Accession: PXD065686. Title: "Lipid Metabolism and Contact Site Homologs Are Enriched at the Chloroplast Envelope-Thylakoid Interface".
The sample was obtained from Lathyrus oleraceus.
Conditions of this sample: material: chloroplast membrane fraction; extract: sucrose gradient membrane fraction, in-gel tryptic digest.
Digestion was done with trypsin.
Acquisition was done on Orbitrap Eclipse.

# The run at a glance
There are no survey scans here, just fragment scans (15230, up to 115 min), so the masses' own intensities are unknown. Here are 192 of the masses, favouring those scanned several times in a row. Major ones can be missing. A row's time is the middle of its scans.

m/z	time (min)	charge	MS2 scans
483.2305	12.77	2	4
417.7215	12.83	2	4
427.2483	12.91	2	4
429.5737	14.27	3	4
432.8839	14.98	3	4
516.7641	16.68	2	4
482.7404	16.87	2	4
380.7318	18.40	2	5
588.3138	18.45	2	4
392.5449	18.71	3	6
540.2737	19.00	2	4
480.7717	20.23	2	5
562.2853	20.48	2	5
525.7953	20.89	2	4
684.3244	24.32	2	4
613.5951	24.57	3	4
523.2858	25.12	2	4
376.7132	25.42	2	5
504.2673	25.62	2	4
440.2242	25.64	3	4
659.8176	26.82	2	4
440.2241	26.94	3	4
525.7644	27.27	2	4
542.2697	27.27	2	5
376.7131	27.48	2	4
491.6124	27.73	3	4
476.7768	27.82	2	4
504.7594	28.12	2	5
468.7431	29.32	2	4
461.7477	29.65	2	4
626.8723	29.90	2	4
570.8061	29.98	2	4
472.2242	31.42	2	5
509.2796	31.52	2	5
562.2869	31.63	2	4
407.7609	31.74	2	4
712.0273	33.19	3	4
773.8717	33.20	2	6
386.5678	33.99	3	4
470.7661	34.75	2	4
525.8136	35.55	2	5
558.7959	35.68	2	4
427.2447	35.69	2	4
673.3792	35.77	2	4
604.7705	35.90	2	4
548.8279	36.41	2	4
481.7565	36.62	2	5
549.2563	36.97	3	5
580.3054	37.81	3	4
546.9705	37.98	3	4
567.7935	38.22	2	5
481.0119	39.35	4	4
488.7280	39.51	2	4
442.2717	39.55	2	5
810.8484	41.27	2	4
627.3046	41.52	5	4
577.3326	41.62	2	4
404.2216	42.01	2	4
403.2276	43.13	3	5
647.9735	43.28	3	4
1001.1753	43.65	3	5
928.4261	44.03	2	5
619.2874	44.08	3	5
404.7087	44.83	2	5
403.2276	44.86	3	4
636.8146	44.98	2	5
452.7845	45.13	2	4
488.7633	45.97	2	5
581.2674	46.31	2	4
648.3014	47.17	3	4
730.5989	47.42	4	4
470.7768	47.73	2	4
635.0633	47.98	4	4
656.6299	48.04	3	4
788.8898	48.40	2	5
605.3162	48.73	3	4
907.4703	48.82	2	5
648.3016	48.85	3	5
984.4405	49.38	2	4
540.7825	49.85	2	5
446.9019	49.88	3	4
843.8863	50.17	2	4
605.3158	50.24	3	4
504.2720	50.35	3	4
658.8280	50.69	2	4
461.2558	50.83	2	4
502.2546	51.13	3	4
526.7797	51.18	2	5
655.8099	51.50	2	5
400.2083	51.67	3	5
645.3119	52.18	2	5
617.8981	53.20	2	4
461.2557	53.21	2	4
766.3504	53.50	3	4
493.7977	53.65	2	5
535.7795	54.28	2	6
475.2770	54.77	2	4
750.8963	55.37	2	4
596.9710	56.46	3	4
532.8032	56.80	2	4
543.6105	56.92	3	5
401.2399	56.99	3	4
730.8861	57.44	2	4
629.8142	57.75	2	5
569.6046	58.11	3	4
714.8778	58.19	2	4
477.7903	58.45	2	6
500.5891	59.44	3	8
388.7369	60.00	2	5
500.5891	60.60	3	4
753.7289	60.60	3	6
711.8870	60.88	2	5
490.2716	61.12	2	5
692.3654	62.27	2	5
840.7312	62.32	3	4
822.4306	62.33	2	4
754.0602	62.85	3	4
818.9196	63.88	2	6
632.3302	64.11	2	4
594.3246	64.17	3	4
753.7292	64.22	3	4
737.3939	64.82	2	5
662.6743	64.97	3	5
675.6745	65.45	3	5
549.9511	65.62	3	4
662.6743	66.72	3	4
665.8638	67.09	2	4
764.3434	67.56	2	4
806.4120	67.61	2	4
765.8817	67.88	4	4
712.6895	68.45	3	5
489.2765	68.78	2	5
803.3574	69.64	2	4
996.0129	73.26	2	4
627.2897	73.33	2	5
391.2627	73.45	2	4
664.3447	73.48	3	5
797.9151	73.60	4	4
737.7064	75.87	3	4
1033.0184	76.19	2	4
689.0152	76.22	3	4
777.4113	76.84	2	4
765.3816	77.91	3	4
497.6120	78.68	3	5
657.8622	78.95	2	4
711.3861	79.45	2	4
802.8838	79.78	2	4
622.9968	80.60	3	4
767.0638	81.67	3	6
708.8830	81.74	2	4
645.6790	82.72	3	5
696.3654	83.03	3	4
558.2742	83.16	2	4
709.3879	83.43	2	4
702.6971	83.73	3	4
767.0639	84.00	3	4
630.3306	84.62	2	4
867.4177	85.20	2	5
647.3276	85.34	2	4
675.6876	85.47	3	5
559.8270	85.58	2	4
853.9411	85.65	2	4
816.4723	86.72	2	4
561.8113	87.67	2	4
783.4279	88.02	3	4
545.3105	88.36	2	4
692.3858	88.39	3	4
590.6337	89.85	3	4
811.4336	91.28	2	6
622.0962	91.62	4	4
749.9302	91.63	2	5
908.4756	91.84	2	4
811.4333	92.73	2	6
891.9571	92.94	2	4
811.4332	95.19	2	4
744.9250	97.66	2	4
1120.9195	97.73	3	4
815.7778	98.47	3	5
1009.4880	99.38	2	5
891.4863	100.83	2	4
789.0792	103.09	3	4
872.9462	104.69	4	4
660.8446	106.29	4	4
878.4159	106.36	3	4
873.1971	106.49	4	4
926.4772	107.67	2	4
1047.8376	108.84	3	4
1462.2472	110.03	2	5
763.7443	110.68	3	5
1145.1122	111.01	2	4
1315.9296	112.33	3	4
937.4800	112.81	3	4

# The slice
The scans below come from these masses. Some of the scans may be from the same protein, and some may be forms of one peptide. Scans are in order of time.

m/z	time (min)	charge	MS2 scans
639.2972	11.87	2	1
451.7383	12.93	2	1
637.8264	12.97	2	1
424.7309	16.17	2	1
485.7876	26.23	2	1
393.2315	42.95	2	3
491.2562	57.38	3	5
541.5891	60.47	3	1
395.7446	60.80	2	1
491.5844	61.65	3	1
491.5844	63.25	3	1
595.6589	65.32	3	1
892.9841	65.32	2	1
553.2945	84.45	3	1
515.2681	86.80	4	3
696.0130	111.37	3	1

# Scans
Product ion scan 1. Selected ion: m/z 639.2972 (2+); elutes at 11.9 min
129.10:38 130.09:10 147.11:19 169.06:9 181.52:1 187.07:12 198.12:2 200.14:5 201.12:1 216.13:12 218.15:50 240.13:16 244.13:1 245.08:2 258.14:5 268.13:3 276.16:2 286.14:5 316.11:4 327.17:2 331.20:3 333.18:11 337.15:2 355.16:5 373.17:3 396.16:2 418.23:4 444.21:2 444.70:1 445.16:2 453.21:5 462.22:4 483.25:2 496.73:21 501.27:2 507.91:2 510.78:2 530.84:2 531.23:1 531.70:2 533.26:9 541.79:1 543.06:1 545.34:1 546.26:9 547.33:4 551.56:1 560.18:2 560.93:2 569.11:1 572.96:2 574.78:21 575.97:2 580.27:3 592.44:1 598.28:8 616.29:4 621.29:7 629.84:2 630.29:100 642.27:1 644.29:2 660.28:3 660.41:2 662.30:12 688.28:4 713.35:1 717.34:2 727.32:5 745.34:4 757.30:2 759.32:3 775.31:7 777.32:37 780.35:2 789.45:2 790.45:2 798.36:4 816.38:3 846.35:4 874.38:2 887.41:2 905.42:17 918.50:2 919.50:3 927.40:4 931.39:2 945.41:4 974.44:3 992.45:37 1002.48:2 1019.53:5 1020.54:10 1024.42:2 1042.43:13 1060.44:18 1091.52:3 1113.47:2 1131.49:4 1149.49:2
Identified fragments:
mz,ion
147.11,y1 +K
218.15,y2 +A
333.18,y3 +D
462.22,y4 +E
533.26,y5 +A
662.30,y6 +E
777.32,y7 +D
905.42,y8 +K
453.21,y8^2
992.45,y9 +S
496.73,y9^2
1091.52,y10 +V
546.26,y10^2
574.78,y11^2 +G
187.07,b2 +EG
286.14,b3 +V
373.17,b4 +S
501.27,b5 +K
616.29,b6 +D
745.34,b7 +E
816.38,b8 +A
945.41,b9 +E
1060.44,b10 +D
1131.49,b11 +A
129.10,y1-H2O
130.09,y1-NH3
200.14,y2-H2O
201.12,y2-NH3
444.21,y4-H2O
644.29,y6-H2O
759.32,y7-H2O
887.41,y8-H2O
444.70,y8-NH3^2
974.44,y9-H2O
169.06,b2-H2O
268.13,b3-H2O
355.16,b4-H2O
483.25,b5-H2O
598.28,b6-H2O
727.32,b7-H2O
798.36,b8-H2O
927.40,b9-H2O
1042.43,b10-H2O
1113.47,b11-H2O
258.14,a3
717.34,a7
630.29,precursor-H2O^2
198.12,internal-SK-H2O
216.13,internal-SK
244.13,internal-KD
245.08,internal-DE
316.11,internal-DEA
445.16,internal-DEAE
Proposed sequence: EGVSKDEAEDAK [almost certain]

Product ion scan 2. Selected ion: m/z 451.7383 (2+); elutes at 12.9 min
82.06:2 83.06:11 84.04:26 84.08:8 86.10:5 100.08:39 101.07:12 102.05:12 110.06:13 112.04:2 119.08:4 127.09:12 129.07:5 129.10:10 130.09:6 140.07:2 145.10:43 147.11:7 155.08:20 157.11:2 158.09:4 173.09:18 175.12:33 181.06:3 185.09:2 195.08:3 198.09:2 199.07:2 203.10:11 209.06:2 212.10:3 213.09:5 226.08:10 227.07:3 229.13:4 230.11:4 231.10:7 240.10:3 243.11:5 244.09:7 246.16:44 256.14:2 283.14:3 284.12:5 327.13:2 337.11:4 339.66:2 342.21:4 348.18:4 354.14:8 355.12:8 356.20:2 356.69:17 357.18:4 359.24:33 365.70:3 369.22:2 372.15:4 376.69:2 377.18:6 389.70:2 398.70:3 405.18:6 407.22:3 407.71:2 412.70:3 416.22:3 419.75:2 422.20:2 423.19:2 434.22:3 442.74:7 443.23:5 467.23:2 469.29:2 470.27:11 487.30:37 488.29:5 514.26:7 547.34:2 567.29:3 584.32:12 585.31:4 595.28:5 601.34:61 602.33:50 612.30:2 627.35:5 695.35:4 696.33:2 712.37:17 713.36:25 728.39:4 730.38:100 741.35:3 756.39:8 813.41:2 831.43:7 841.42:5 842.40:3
Identified fragments:
mz,ion
175.12,y1 +R
246.16,y2 +A
359.24,y3 +L
487.30,y4 +Q
601.34,y5 +N
730.38,y6 +E
365.70,y6^2
831.43,y7 +T
416.22,y7^2
173.09,b2 +AT
157.11,y1-H2O
158.09,y1-NH3
229.13,y2-NH3
342.21,y3-NH3
469.29,y4-H2O
470.27,y4-NH3
584.32,y5-NH3
712.37,y6-H2O
713.36,y6-NH3
356.69,y6-H2O^2
357.18,y6-NH3^2
813.41,y7-H2O
407.22,y7-H2O^2
407.71,y7-NH3^2
155.08,b2-H2O
284.12,b3-H2O
145.10,a2
442.74,precursor-H2O^2
443.23,precursor-NH3^2
203.10,internal-TE-CO
213.09,internal-TE-H2O
226.08,internal-EN-H2O
231.10,internal-TE
243.11,internal-NQ
244.09,internal-EN
354.14,internal-ENQ-H2O
356.20,internal-NQL
372.15,internal-ENQ
84.04,immonium E-H2O
86.10,immonium L/I
101.07,immonium Q
102.05,immonium E
Proposed sequence: ATENQLAR [more likely than not]

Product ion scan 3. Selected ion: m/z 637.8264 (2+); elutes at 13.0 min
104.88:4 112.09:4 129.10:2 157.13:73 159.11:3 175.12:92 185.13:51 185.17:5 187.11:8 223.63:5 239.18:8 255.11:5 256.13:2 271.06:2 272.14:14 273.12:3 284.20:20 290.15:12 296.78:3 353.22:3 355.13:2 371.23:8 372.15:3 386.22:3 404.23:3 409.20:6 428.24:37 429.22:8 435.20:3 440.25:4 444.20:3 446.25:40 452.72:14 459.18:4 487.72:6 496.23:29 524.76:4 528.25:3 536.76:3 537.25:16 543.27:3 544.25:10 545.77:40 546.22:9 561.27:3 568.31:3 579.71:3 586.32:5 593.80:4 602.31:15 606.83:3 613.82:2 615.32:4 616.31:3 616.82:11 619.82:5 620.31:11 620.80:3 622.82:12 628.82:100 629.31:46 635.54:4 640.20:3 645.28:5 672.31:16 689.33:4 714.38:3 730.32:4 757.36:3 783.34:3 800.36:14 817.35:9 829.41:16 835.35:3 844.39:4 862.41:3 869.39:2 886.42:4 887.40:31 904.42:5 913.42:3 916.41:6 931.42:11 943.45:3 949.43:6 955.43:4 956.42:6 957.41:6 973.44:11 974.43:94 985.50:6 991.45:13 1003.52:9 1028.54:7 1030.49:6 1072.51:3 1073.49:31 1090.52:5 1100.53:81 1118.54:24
Identified fragments:
mz,ion
175.12,y1 +R
290.15,y2 +D
446.25,y3 +R
561.27,y4 +D
689.33,y5 +Q
409.20,y6^2 +Q
904.42,y7 +S
452.72,y7^2
991.45,y8 +S
496.23,y8^2
1090.52,y9 +V
545.77,y9^2
602.31,y10^2 +L
185.13,b2 +AL
284.20,b3 +V
371.23,b4 +S
586.32,b6 +SQ
714.38,b7 +Q
829.41,b8 +D
985.50,b9 +R
1100.53,b10 +D
272.14,y2-H2O
273.12,y2-NH3
428.24,y3-H2O
429.22,y3-NH3
543.27,y4-H2O
544.25,y4-NH3
672.31,y5-NH3
800.36,y6-NH3
886.42,y7-H2O
887.40,y7-NH3
444.20,y7-NH3^2
973.44,y8-H2O
974.43,y8-NH3
487.72,y8-NH3^2
1072.51,y9-H2O
1073.49,y9-NH3
536.76,y9-H2O^2
537.25,y9-NH3^2
593.80,y10-NH3^2
353.22,b4-H2O
440.25,b5-H2O
568.31,b6-H2O
157.13,a2
628.82,precursor-H2O^2
629.31,precursor-NH3^2
159.11,internal-VS-CO
187.11,internal-VS
372.15,internal-QQD
459.18,internal-SQQD
112.09,immonium R-NH3
Proposed sequence: ALVSSQQDRDR [almost certain]

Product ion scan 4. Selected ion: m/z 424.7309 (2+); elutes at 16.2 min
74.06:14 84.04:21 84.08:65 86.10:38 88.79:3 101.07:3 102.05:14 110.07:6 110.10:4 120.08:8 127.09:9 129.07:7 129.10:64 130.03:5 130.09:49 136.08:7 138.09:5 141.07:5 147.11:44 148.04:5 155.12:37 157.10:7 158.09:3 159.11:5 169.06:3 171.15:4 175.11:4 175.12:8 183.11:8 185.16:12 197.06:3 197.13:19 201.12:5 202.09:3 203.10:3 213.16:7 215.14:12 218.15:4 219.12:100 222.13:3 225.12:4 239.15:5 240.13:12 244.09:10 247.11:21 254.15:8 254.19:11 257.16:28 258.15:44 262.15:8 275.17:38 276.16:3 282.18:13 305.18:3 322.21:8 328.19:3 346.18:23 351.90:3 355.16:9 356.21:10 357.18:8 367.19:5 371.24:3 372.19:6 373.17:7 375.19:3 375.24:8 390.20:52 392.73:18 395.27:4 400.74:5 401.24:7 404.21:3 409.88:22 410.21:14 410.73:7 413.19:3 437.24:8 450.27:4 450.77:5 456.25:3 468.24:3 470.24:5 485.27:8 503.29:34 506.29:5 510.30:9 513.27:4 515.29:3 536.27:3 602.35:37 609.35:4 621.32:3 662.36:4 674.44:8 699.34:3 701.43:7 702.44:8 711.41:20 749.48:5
Identified fragments:
mz,ion
147.11,y1 +K
276.16,y2 +E
390.20,y4 +GG
503.29,y5 +I
602.35,y6 +V
701.43,y7 +V
247.11,b2 +M[Oxidation]V
346.18,b3 +V
129.10,y1-H2O
130.09,y1-NH3
258.15,y2-H2O
372.19,y4-H2O
373.17,y4-NH3
485.27,y5-H2O
183.11,b2-CH4SO
282.18,b3-CH4SO
395.27,b4-CH4SO
219.12,a2
392.73,precursor-CH4SO^2
244.09,internal-GGE
84.04,immonium E-H2O
84.08,immonium K-NH3
86.10,immonium L/I
102.05,immonium E
Proposed sequence: M[Oxidation]VVIGGEK [more likely than not]; or M[Oxidation]VVDIQK [less likely]

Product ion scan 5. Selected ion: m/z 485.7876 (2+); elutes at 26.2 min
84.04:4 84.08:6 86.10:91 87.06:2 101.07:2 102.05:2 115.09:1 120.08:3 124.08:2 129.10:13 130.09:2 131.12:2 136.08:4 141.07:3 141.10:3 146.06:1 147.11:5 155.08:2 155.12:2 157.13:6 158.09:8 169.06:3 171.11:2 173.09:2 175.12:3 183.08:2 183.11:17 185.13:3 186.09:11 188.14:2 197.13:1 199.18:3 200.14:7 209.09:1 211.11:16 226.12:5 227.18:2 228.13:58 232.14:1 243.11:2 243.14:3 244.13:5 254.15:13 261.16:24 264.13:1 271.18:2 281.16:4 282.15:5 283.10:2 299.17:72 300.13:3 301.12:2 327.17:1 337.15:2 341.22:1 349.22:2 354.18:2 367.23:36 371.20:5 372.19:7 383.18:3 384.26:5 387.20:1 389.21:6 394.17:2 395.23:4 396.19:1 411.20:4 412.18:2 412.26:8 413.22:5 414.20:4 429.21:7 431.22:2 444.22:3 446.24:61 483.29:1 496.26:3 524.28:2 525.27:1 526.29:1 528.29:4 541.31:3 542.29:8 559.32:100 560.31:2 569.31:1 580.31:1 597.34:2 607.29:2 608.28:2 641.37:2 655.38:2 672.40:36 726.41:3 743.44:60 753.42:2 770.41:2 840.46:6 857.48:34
Identified fragments:
mz,ion
147.11,y1 +K
261.16,y2 +N
389.21,y3 +Q
446.24,y4 +G
559.32,y5 +I
672.40,y6 +I
743.44,y7 +A
857.48,y8 +N
228.13,b2 +IN
299.17,b3 +A
412.26,b4 +I
129.10,y1-H2O
130.09,y1-NH3
243.14,y2-H2O
244.13,y2-NH3
371.20,y3-H2O
372.19,y3-NH3
429.21,y4-NH3
542.29,y5-NH3
655.38,y6-NH3
726.41,y7-NH3
840.46,y8-NH3
211.11,b2-NH3
281.16,b3-H2O
282.15,b3-NH3
395.23,b4-NH3
200.14,a2
271.18,a3
384.26,a4
157.13,internal-AI-CO
158.09,internal-NA-CO
171.11,internal-IG
185.13,internal-AI
186.09,internal-NA
199.18,internal-II-CO
227.18,internal-II
243.11,internal-QN
300.13,internal-GQN
413.22,internal-IGQN
84.04,immonium Q-NH3
84.08,immonium K-NH3
86.10,immonium L/I
87.06,immonium N
101.07,immonium Q
Proposed sequence: INAIIGQNK [almost certain]

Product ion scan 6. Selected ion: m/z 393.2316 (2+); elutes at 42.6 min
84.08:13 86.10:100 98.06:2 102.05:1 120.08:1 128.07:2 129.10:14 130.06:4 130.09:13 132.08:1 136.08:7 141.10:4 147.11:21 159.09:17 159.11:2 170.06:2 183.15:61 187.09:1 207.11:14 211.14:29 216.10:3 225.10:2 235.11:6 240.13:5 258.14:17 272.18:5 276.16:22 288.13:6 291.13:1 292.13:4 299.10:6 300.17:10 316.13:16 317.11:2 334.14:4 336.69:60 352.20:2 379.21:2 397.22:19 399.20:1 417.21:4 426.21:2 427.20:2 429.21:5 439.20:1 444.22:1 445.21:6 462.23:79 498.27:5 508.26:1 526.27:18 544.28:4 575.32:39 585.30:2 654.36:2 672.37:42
Identified fragments: none made
Proposed sequence: no peptide assigned

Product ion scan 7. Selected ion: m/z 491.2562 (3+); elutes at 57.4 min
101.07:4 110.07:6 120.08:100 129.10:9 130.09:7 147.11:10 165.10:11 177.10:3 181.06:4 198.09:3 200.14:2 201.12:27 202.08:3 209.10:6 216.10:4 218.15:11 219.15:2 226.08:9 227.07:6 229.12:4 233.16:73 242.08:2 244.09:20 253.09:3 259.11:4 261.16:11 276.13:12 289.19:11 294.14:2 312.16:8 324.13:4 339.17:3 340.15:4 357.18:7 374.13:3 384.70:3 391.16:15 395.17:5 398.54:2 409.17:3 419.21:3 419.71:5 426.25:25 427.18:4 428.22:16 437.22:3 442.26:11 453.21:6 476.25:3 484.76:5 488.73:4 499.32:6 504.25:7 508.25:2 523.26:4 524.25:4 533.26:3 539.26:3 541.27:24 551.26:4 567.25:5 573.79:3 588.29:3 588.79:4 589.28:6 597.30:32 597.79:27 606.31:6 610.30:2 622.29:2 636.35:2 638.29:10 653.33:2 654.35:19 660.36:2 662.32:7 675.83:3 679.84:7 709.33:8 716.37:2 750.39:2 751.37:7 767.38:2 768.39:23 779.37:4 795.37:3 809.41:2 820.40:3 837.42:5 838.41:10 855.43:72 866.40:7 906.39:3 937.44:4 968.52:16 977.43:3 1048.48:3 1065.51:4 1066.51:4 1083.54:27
Identified fragments:
mz,ion
147.11,y1 +K
218.15,y2 +A
289.19,y3 +A
426.25,y4 +H
541.27,y5 +D
654.35,y6 +L
384.70,y7^2 +N
855.43,y8 +S
428.22,y8^2
968.52,y9 +I
484.76,y9^2
1083.54,y10 +D
606.31,y11^2 +Q
679.84,y12^2 +F
261.16,b2 +LF
504.25,b4 +QD
129.10,y1-H2O
130.09,y1-NH3
200.14,y2-H2O
201.12,y2-NH3
523.26,y5-H2O
524.25,y5-NH3
636.35,y6-H2O
750.39,y7-H2O
751.37,y7-NH3
837.42,y8-H2O
838.41,y8-NH3
419.21,y8-H2O^2
419.71,y8-NH3^2
476.25,y9-NH3^2
1066.51,y10-NH3
597.30,y11-H2O^2
597.79,y11-NH3^2
233.16,a2
202.08,internal-SN
209.10,internal-HA
216.10,internal-QD-CO
229.12,internal-DI
244.09,internal-QD
253.09,internal-DH
276.13,internal-FQ
324.13,internal-DHA
357.18,internal-QDI
391.16,internal-FQD
395.17,internal-DHAA
437.22,internal-LDHA
101.07,immonium Q
110.07,immonium H
120.08,immonium F
Proposed sequence: LFQDISNLDHAAK [almost certain]

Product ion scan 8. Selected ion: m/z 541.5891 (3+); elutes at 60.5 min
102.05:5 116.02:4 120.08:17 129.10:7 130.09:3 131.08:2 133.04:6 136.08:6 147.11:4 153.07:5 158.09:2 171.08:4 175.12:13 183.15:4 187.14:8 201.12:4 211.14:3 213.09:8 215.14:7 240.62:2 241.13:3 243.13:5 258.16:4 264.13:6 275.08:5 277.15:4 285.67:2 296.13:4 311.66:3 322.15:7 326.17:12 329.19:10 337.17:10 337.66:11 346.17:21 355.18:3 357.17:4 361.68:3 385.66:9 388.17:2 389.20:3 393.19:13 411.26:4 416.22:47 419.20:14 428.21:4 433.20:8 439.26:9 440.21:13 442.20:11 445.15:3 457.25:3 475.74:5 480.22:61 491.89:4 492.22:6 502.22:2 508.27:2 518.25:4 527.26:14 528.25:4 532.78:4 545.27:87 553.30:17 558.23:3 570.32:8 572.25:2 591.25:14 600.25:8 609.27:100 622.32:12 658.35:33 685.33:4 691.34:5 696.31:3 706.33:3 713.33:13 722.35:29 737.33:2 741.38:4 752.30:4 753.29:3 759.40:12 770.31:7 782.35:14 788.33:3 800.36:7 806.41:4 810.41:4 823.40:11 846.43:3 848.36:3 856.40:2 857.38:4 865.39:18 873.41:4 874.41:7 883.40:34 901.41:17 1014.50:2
Identified fragments:
mz,ion
175.12,y1 +R
322.15,y2 +M[Oxidation]
393.19,y3 +A
480.22,y4 +S
240.62,y4^2
609.27,y5 +E
722.35,y6 +I
361.68,y6^2
823.40,y7 +T
211.14,b2 +LP
326.17,b3 +D
439.26,b4 +L
553.30,b5 +N
713.33,b6 +C[Carbamidomethyl]
800.36,b7 +S
901.41,b8 +T
1014.50,b9 +I
158.09,y1-NH3
258.16,y2-CH4SO
153.07,y2-NH3^2
329.19,y3-CH4SO
416.22,y4-CH4SO
545.27,y5-CH4SO
591.25,y5-H2O
296.13,y5-H2O^2
658.35,y6-CH4SO
759.40,y7-CH4SO
846.43,y8-CH4SO
782.35,b7-H2O
883.40,b8-H2O
183.15,a2
411.26,a4
685.33,a6
873.41,a8
187.14,internal-TI-CO
213.09,internal-PD
215.14,internal-TI
243.13,internal-IE
275.08,internal-NC[Carbamidomethyl]
388.17,internal-LNC[Carbamidomethyl]
440.21,internal-PDLN
600.25,internal-PDLNC[Carbamidomethyl]
102.05,immonium E
133.04,immonium C(cam)
Proposed sequence: LPDLNC[Carbamidomethyl]STIESAM[Oxidation]R [highly likely]

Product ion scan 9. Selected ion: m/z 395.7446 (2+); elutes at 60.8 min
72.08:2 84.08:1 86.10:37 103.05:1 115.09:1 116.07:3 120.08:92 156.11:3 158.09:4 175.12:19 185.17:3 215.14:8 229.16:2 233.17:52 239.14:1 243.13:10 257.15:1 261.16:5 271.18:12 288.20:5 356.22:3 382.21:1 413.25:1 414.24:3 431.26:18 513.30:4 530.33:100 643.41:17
Identified fragments:
mz,ion
261.16,y3 +GGK
431.26,y5 +LG
530.33,b5
414.24,y5-NH3
185.17,a2
72.08,immonium V
84.08,immonium K-NH3
86.10,immonium L/I
120.08,immonium F
Proposed sequence: IVFLGGGK [less likely]; or IFVLGGGK [less likely]

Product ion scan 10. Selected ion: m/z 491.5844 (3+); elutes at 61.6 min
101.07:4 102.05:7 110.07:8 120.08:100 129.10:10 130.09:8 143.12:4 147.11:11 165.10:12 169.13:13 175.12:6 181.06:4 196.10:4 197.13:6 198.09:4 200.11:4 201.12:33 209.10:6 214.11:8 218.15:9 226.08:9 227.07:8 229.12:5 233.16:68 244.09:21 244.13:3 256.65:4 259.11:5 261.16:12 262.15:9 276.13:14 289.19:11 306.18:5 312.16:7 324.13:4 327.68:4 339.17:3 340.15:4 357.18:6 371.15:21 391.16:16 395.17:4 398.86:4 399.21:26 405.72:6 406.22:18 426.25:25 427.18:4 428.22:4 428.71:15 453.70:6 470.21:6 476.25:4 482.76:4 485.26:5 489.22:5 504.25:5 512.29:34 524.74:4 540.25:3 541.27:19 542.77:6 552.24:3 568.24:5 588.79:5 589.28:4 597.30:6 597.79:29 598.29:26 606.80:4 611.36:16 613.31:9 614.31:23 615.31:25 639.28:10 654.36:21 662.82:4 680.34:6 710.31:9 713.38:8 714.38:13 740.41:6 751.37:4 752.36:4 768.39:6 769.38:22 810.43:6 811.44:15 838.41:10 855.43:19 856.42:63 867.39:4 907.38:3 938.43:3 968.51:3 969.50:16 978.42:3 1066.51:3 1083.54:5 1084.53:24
Against scan 7, this peptide measures about 0.98 Da heavier. The peaks in common include scan 7's b2, b4, y1, y2, y3, y4, y5 and y6. Moved by the same mass, divided by the ion's charge: that scan's y8 to 856.42, y8^2 to 428.71, y9 to 969.50, y9^2 to 485.26, y10 to 1084.53.
Identified fragments:
mz,ion
147.11,y1 +K
218.15,y2 +A
289.19,y3 +A
426.25,y4 +H
541.27,y5 +D
654.36,y6 +L
327.68,y6^2
769.38,y7 +N[Deamidated]
856.42,y8 +S
428.71,y8^2
969.50,y9 +I
485.26,y9^2
1084.53,y10 +D
542.77,y10^2
606.80,y11^2 +Q
680.34,y12^2 +F
261.16,b2 +LF
504.25,b4 +QD
129.10,y1-H2O
130.09,y1-NH3
201.12,y2-NH3
751.37,y7-H2O
752.36,y7-NH3
838.41,y8-H2O
476.25,y9-H2O^2
1066.51,y10-H2O
597.79,y11-H2O^2
598.29,y11-NH3^2
233.16,a2
209.10,internal-HA
229.12,internal-DI
244.09,internal-QD
276.13,internal-FQ
324.13,internal-DHA
357.18,internal-QDI
391.16,internal-FQD
395.17,internal-DHAA
101.07,immonium Q
110.07,immonium H
120.08,immonium F
Proposed sequence: LFQDISN[Deamidated]LDHAAK [almost certain]

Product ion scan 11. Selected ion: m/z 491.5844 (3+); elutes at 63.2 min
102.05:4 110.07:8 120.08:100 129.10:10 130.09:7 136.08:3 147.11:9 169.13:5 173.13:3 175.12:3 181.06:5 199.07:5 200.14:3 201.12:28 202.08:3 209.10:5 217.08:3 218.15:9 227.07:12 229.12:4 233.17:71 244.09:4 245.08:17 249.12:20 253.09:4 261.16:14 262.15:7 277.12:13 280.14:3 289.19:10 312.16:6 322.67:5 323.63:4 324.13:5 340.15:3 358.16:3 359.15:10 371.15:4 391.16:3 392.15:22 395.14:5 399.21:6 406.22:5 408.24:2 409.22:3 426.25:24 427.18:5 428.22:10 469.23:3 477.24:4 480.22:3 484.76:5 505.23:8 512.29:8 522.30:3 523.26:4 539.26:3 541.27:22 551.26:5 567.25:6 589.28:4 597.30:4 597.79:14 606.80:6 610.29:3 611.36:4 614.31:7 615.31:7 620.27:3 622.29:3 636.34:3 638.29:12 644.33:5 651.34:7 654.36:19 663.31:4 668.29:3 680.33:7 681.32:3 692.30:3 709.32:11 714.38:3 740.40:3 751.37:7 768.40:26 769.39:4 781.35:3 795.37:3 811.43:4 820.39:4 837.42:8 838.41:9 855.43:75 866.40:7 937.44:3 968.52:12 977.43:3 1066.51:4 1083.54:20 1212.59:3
The same precursor as scan 10, but 2 min later. A modification may sit on another residue here, which would move the fragments between the two sites. Recurring here: scan 10's y1, y2, y3, y4, y5, y6, y11^2 and y12^2.
Identified fragments:
mz,ion
147.11,y1 +K
218.15,y2 +A
289.19,y3 +A
426.25,y4 +H
541.27,y5 +D
654.36,y6 +L
768.40,y7 +N
855.43,y8 +S
428.22,y8^2
968.52,y9 +I
484.76,y9^2
1083.54,y10 +D
1212.59,y11 +Q[Deamidated]
606.80,y11^2
680.33,y12^2 +F
261.16,b2 +LF
505.23,b4 +Q[Deamidated]D
129.10,y1-H2O
130.09,y1-NH3
200.14,y2-H2O
201.12,y2-NH3
408.24,y4-H2O
409.22,y4-NH3
523.26,y5-H2O
636.34,y6-H2O
751.37,y7-NH3
837.42,y8-H2O
838.41,y8-NH3
597.79,y11-H2O^2
233.17,a2
477.24,a4
202.08,internal-SN
209.10,internal-HA
217.08,internal-Q[Deamidated]D-CO
229.12,internal-DI
245.08,internal-Q[Deamidated]D
249.12,internal-FQ[Deamidated]-CO
253.09,internal-DH
277.12,internal-FQ[Deamidated]
280.14,internal-HAA
324.13,internal-DHA
358.16,internal-Q[Deamidated]DI
392.15,internal-FQ[Deamidated]D
480.22,internal-NLDH
110.07,immonium H
120.08,immonium F
Proposed sequence: LFQ[Deamidated]DISNLDHAAK [almost certain]

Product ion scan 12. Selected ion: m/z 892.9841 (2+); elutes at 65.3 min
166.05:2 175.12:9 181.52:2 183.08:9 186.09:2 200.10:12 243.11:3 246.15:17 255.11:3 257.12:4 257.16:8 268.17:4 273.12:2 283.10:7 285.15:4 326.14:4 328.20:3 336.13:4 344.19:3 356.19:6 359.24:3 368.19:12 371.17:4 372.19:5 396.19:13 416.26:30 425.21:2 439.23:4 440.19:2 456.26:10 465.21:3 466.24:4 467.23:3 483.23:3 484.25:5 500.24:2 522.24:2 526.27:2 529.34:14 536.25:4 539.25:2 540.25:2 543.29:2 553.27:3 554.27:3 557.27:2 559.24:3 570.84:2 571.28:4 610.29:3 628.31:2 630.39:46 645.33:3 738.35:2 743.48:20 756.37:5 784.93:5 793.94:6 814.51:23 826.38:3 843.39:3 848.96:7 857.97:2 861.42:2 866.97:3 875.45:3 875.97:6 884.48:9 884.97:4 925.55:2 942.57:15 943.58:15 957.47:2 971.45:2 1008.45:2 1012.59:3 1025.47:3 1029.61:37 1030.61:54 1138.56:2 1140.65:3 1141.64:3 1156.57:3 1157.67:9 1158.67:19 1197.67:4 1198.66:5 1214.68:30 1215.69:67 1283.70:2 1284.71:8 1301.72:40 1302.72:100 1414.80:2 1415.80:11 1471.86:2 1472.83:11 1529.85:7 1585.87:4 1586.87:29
Identified fragments:
mz,ion
175.12,y1 +R
246.15,y2 +A
359.24,y3 +I
416.26,y4 +G
529.34,y5 +L
630.39,y6 +T
743.48,y7 +I
814.51,y8 +A
942.57,y9 +Q
1029.61,y10 +S
1157.67,y11 +Q
1214.68,y12 +G
1301.72,y13 +S
1414.80,y14 +L
1585.87,y17 +GGG
200.10,b2 +AQ
257.12,b3 +G
371.17,b5 +GG
484.25,b6 +L
571.28,b7 +S
628.31,b8 +G
756.37,b9 +Q
843.39,b10 +S
971.45,b11 +Q
925.55,y9-NH3
1012.59,y10-NH3
1140.65,y11-NH3
1197.67,y12-NH3
1283.70,y13-H2O
1284.71,y13-NH3
784.93,y17-NH3^2
848.96,y18-NH3^2
183.08,b2-NH3
466.24,b6-H2O
467.23,b6-NH3
553.27,b7-H2O
610.29,b8-H2O
738.35,b9-H2O
1025.47,b12-NH3
1138.56,b13-NH3
456.26,a6
543.29,a7
884.48,precursor-NH3^2
186.09,internal-QG
243.11,internal-QGG
285.15,internal-GGGL
943.58,y9 13C
1198.66,y12-NH3 13C
Proposed sequence: AQGGGLSGQSQAITLGIAR [almost certain]

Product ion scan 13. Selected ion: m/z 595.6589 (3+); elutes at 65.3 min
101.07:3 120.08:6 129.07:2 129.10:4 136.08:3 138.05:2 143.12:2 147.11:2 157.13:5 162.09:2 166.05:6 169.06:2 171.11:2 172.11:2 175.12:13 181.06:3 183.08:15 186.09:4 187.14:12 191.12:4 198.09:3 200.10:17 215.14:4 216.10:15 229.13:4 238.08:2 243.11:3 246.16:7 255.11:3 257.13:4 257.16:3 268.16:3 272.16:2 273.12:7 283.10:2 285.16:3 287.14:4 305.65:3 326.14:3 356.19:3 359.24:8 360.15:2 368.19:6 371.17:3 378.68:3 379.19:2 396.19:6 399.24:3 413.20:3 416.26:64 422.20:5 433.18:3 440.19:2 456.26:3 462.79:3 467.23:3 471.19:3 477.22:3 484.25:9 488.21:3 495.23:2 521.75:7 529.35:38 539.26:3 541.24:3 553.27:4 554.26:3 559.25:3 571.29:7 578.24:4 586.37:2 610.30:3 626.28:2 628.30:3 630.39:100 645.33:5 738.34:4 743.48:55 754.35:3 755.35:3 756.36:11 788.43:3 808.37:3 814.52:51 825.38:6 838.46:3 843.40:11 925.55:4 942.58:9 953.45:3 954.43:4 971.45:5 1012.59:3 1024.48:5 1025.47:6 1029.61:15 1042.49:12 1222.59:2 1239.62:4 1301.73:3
The same neutral mass as scan 12, at another charge and at about the same time. The peaks in common include that scan's y3, y4, y5, y6, y7, y8, y9 and y10.
Identified fragments:
mz,ion
175.12,y1 +R
246.16,y2 +A
359.24,y3 +I
416.26,y4 +G
529.35,y5 +L
630.39,y6 +T
743.48,y7 +I
814.52,y8 +A
942.58,y9 +Q
1029.61,y10 +S
200.10,b2 +AQ
257.13,b3 +G
371.17,b5 +GG
484.25,b6 +L
571.29,b7 +S
628.30,b8 +G
756.36,b9 +Q
843.40,b10 +S
971.45,b11 +Q
1042.49,b12 +A
399.24,y4-NH3
925.55,y9-NH3
462.79,y9-H2O^2
1012.59,y10-NH3
183.08,b2-NH3
467.23,b6-NH3
553.27,b7-H2O
610.30,b8-H2O
825.38,b10-H2O
953.45,b11-H2O
954.43,b11-NH3
1024.48,b12-H2O
1025.47,b12-NH3
172.11,a2
229.13,a3
143.12,internal-GL-CO
171.11,internal-GL
186.09,internal-QG
187.14,internal-IT-CO
198.09,internal-QS-H2O
215.14,internal-IT
216.10,internal-QS
243.11,internal-QGG
255.11,internal-SGQ-H2O
272.16,internal-TLG
273.12,internal-SGQ
285.16,internal-GGGL
287.14,internal-SQA
360.15,internal-SGQS
101.07,immonium Q
Proposed sequence: AQGGGLSGQSQAITLGIAR [almost certain]

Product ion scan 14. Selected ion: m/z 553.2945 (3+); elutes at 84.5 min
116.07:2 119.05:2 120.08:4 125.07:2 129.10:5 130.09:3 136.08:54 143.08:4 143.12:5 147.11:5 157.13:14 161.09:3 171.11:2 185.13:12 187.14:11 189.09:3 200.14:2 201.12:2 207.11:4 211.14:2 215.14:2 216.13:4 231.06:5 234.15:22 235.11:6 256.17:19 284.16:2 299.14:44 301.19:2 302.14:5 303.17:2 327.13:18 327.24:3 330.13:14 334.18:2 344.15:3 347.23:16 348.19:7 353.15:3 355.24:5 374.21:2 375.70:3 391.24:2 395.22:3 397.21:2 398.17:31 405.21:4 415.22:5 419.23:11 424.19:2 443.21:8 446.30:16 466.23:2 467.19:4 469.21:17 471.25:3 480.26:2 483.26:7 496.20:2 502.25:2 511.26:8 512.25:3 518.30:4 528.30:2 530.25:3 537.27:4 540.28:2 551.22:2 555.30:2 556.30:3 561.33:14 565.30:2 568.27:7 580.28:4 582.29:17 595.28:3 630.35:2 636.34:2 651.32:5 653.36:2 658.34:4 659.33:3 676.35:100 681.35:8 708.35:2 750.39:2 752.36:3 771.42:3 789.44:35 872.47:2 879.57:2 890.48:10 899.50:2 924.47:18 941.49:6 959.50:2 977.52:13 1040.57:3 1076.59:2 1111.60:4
Identified fragments:
mz,ion
147.11,y1 +K
234.15,y2 +S
347.23,y3 +L
446.30,y4 +V
561.33,y5 +D
676.35,y6 +N[Deamidated]
789.44,y7 +L
395.22,y7^2
890.48,y8 +T
977.52,y9 +S
1076.59,y10 +V
327.13,b2 +YY
398.17,b3 +A
511.26,b4 +I
582.29,b5 +A
129.10,y1-H2O
130.09,y1-NH3
216.13,y2-H2O
215.14,y4-NH3^2
658.34,y6-H2O
659.33,y6-NH3
771.42,y7-H2O
872.47,y8-H2O
959.50,y9-H2O
480.26,y9-H2O^2
750.39,b7-H2O
299.14,a2
483.26,a4
143.12,internal-AV-CO
157.13,internal-AI-CO
161.09,internal-ST-CO
171.11,internal-AV
185.13,internal-AI
189.09,internal-ST
201.12,internal-LS
207.11,internal-YA-CO
231.06,internal-N[Deamidated]D
235.11,internal-YA
256.17,internal-AIA
330.13,internal-N[Deamidated]DV
344.15,internal-LN[Deamidated]D
348.19,internal-YAI
355.24,internal-AIAV
415.22,internal-DVLS
419.23,internal-YAIA
443.21,internal-LN[Deamidated]DV
136.08,immonium Y
Proposed sequence: YYAIAVSTLN[Deamidated]DVLSK [almost certain]

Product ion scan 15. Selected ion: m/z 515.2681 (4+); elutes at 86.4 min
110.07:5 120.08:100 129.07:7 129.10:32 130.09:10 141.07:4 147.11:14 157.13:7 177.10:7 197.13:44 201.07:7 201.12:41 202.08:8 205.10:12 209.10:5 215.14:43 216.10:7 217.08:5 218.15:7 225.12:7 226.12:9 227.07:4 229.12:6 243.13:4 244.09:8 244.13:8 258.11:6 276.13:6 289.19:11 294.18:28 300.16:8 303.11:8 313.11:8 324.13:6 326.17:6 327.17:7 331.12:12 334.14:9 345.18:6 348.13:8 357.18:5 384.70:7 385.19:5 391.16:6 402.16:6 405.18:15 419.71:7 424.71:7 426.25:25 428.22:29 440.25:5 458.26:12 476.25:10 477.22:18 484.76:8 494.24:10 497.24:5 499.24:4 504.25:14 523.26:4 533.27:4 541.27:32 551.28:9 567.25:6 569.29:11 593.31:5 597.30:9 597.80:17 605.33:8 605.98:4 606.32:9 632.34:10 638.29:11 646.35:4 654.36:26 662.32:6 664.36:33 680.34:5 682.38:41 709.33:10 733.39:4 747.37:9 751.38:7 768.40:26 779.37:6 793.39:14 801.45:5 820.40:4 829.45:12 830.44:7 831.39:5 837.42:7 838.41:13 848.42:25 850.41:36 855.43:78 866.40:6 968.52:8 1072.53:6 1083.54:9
Against scan 7, the neutral mass is about 586.30 Da heavier. Recurring here: that scan's y5, y6, y7^2, y8, y8^2, y9, y9^2 and y10.
Identified fragments:
mz,ion
147.11,y1 +K
218.15,y2 +A
289.19,y3 +A
426.25,y4 +H
541.27,y5 +D
654.36,y6 +L
768.40,y7 +N
384.70,y7^2
855.43,y8 +S
428.22,y8^2
968.52,y9 +I
484.76,y9^2
1083.54,y10 +D
605.98,y16^3
243.13,b2 +EL
129.10,y1-H2O
130.09,y1-NH3
201.12,y2-NH3
523.26,y5-H2O
751.38,y7-NH3
837.42,y8-H2O
838.41,y8-NH3
419.71,y8-NH3^2
476.25,y9-NH3^2
533.27,y10-H2O^2
597.30,y11-H2O^2
597.80,y11-NH3^2
225.12,b2-H2O
326.17,b3-H2O
569.29,b5-H2O
682.38,b6-H2O
829.45,b7-H2O
830.44,b7-NH3
1072.53,b9-H2O
593.31,b10-H2O^2
215.14,a2
202.08,internal-SN
209.10,internal-HA
216.10,internal-QD-CO
217.08,internal-TD
229.12,internal-DI
244.09,internal-QD
244.13,internal-DK
276.13,internal-FQ
324.13,internal-DHA
327.17,internal-TDK-H2O
345.18,internal-TDK
357.18,internal-QDI
391.16,internal-FQD
458.26,internal-LTDK
504.25,internal-LFQD
110.07,immonium H
120.08,immonium F
Proposed sequence: ELTDKLFQDISNLDHAAK [almost certain]

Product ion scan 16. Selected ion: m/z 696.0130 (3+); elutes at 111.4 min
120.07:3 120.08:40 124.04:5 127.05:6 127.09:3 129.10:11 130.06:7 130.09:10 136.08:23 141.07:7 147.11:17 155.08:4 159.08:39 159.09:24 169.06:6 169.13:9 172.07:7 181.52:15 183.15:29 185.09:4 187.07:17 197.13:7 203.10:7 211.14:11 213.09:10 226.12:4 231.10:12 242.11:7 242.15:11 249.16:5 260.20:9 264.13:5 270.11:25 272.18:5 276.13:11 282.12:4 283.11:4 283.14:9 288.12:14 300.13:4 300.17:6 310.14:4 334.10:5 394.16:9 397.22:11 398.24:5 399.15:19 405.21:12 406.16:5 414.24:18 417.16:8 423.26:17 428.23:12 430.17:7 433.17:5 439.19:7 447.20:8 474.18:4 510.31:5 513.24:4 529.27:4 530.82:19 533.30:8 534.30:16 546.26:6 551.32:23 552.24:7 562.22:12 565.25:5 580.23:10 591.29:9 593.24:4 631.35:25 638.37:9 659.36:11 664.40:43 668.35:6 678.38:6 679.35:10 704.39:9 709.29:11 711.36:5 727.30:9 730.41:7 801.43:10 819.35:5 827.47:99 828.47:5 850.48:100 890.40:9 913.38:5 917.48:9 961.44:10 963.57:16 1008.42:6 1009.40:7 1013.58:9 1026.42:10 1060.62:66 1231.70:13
Identified fragments:
mz,ion
147.11,y1 +K
260.20,y2 +I
423.26,y3 +Y
551.32,y4 +Q
664.40,y5 +L
850.48,y6 +W
963.57,y7 +L
1060.62,y8 +P
530.82,y8^2
1231.70,y10 +GN
187.07,b2 +DA
288.12,b3 +T
417.16,b4 +E
580.23,b5 +Y
727.30,b6 +F
1026.42,b9 +QGN
129.10,y1-H2O
130.09,y1-NH3
534.30,y4-NH3
169.06,b2-H2O
270.11,b3-H2O
399.15,b4-H2O
562.22,b5-H2O
709.29,b6-H2O
1008.42,b9-H2O
159.08,a2
172.07,internal-GN
183.15,internal-PL-CO
203.10,internal-TE-CO
211.14,internal-PL
213.09,internal-TE-H2O
231.10,internal-TE
242.15,internal-LQ
272.18,internal-LW-CO
276.13,internal-FQ
300.13,internal-QGN
300.17,internal-LW
394.16,internal-TEY
397.22,internal-PLW
405.21,internal-LQY
428.23,internal-WLQ
447.20,internal-FQGN
591.29,internal-WLQY
638.37,internal-PLWLQ
801.43,internal-PLWLQY
120.08,immonium F
136.08,immonium Y
159.09,immonium W
Proposed sequence: DATEYFQGNPLWLQYIK [almost certain]

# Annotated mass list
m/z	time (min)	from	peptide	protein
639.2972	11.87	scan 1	EGVSKDEAEDAK	60S ribosomal protein L12 (A0A9D5BEX2)
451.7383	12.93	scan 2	ATENQLAR (uncertain)	-
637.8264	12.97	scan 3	ALVSSQQDRDR	rpl20
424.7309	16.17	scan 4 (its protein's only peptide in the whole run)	M[Oxidation]VVIGGEK (uncertain)	Uncharacterized protein (A0A9D4WYQ3), if the peptide is right (rests on one peptide)
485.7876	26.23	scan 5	INAIIGQNK	rpl20
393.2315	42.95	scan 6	not assigned	-
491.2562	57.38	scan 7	LFQDISNLDHAAK	psbQ
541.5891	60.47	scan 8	LPDLNC[Carbamidomethyl]STIESAM[Oxidation]R	Large ribosomal subunit protein uL11c (A0A9D5AIF5)
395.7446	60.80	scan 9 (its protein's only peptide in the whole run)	IVFLGGGK (only a guess)	V-SNARE coiled-coil homology domain-containing protein (A0A9D4XYT6), if the peptide is right (rests on one peptide)
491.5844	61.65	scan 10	LFQDISN[Deamidated]LDHAAK	psbQ
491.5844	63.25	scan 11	LFQ[Deamidated]DISNLDHAAK	psbQ
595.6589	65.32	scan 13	AQGGGLSGQSQAITLGIAR	Small ribosomal subunit protein uS9c (A0A9D4W0X8)
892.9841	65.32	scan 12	AQGGGLSGQSQAITLGIAR	Small ribosomal subunit protein uS9c (A0A9D4W0X8)
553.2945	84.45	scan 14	YYAIAVSTLN[Deamidated]DVLSK	psbQ
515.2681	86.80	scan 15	ELTDKLFQDISNLDHAAK	psbQ
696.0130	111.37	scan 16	DATEYFQGNPLWLQYIK	Small ribosomal subunit protein uS9c (A0A9D4W0X8)

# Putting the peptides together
- Scans 3 and 5: 2 peptides of 50S ribosomal protein L20 (rpl20, A0A0F6NGK1). These scans cover residues 39-49 and 62-70 of its 138 residues.
- Scans 7, 10, 11, 14 and 15: 3 peptides of 16 kDa subunit of oxygen evolving system of photosystem II (psbQ, Q7Y1T5). These scans cover residues 191-208 and 218-232 of its 234 residues.
- Scans 12, 13 and 16: 2 peptides of Small ribosomal subunit protein uS9c (KIW84_060255, A0A9D4W0X8). These scans cover residues 108-124 and 142-160 of its 205 residues.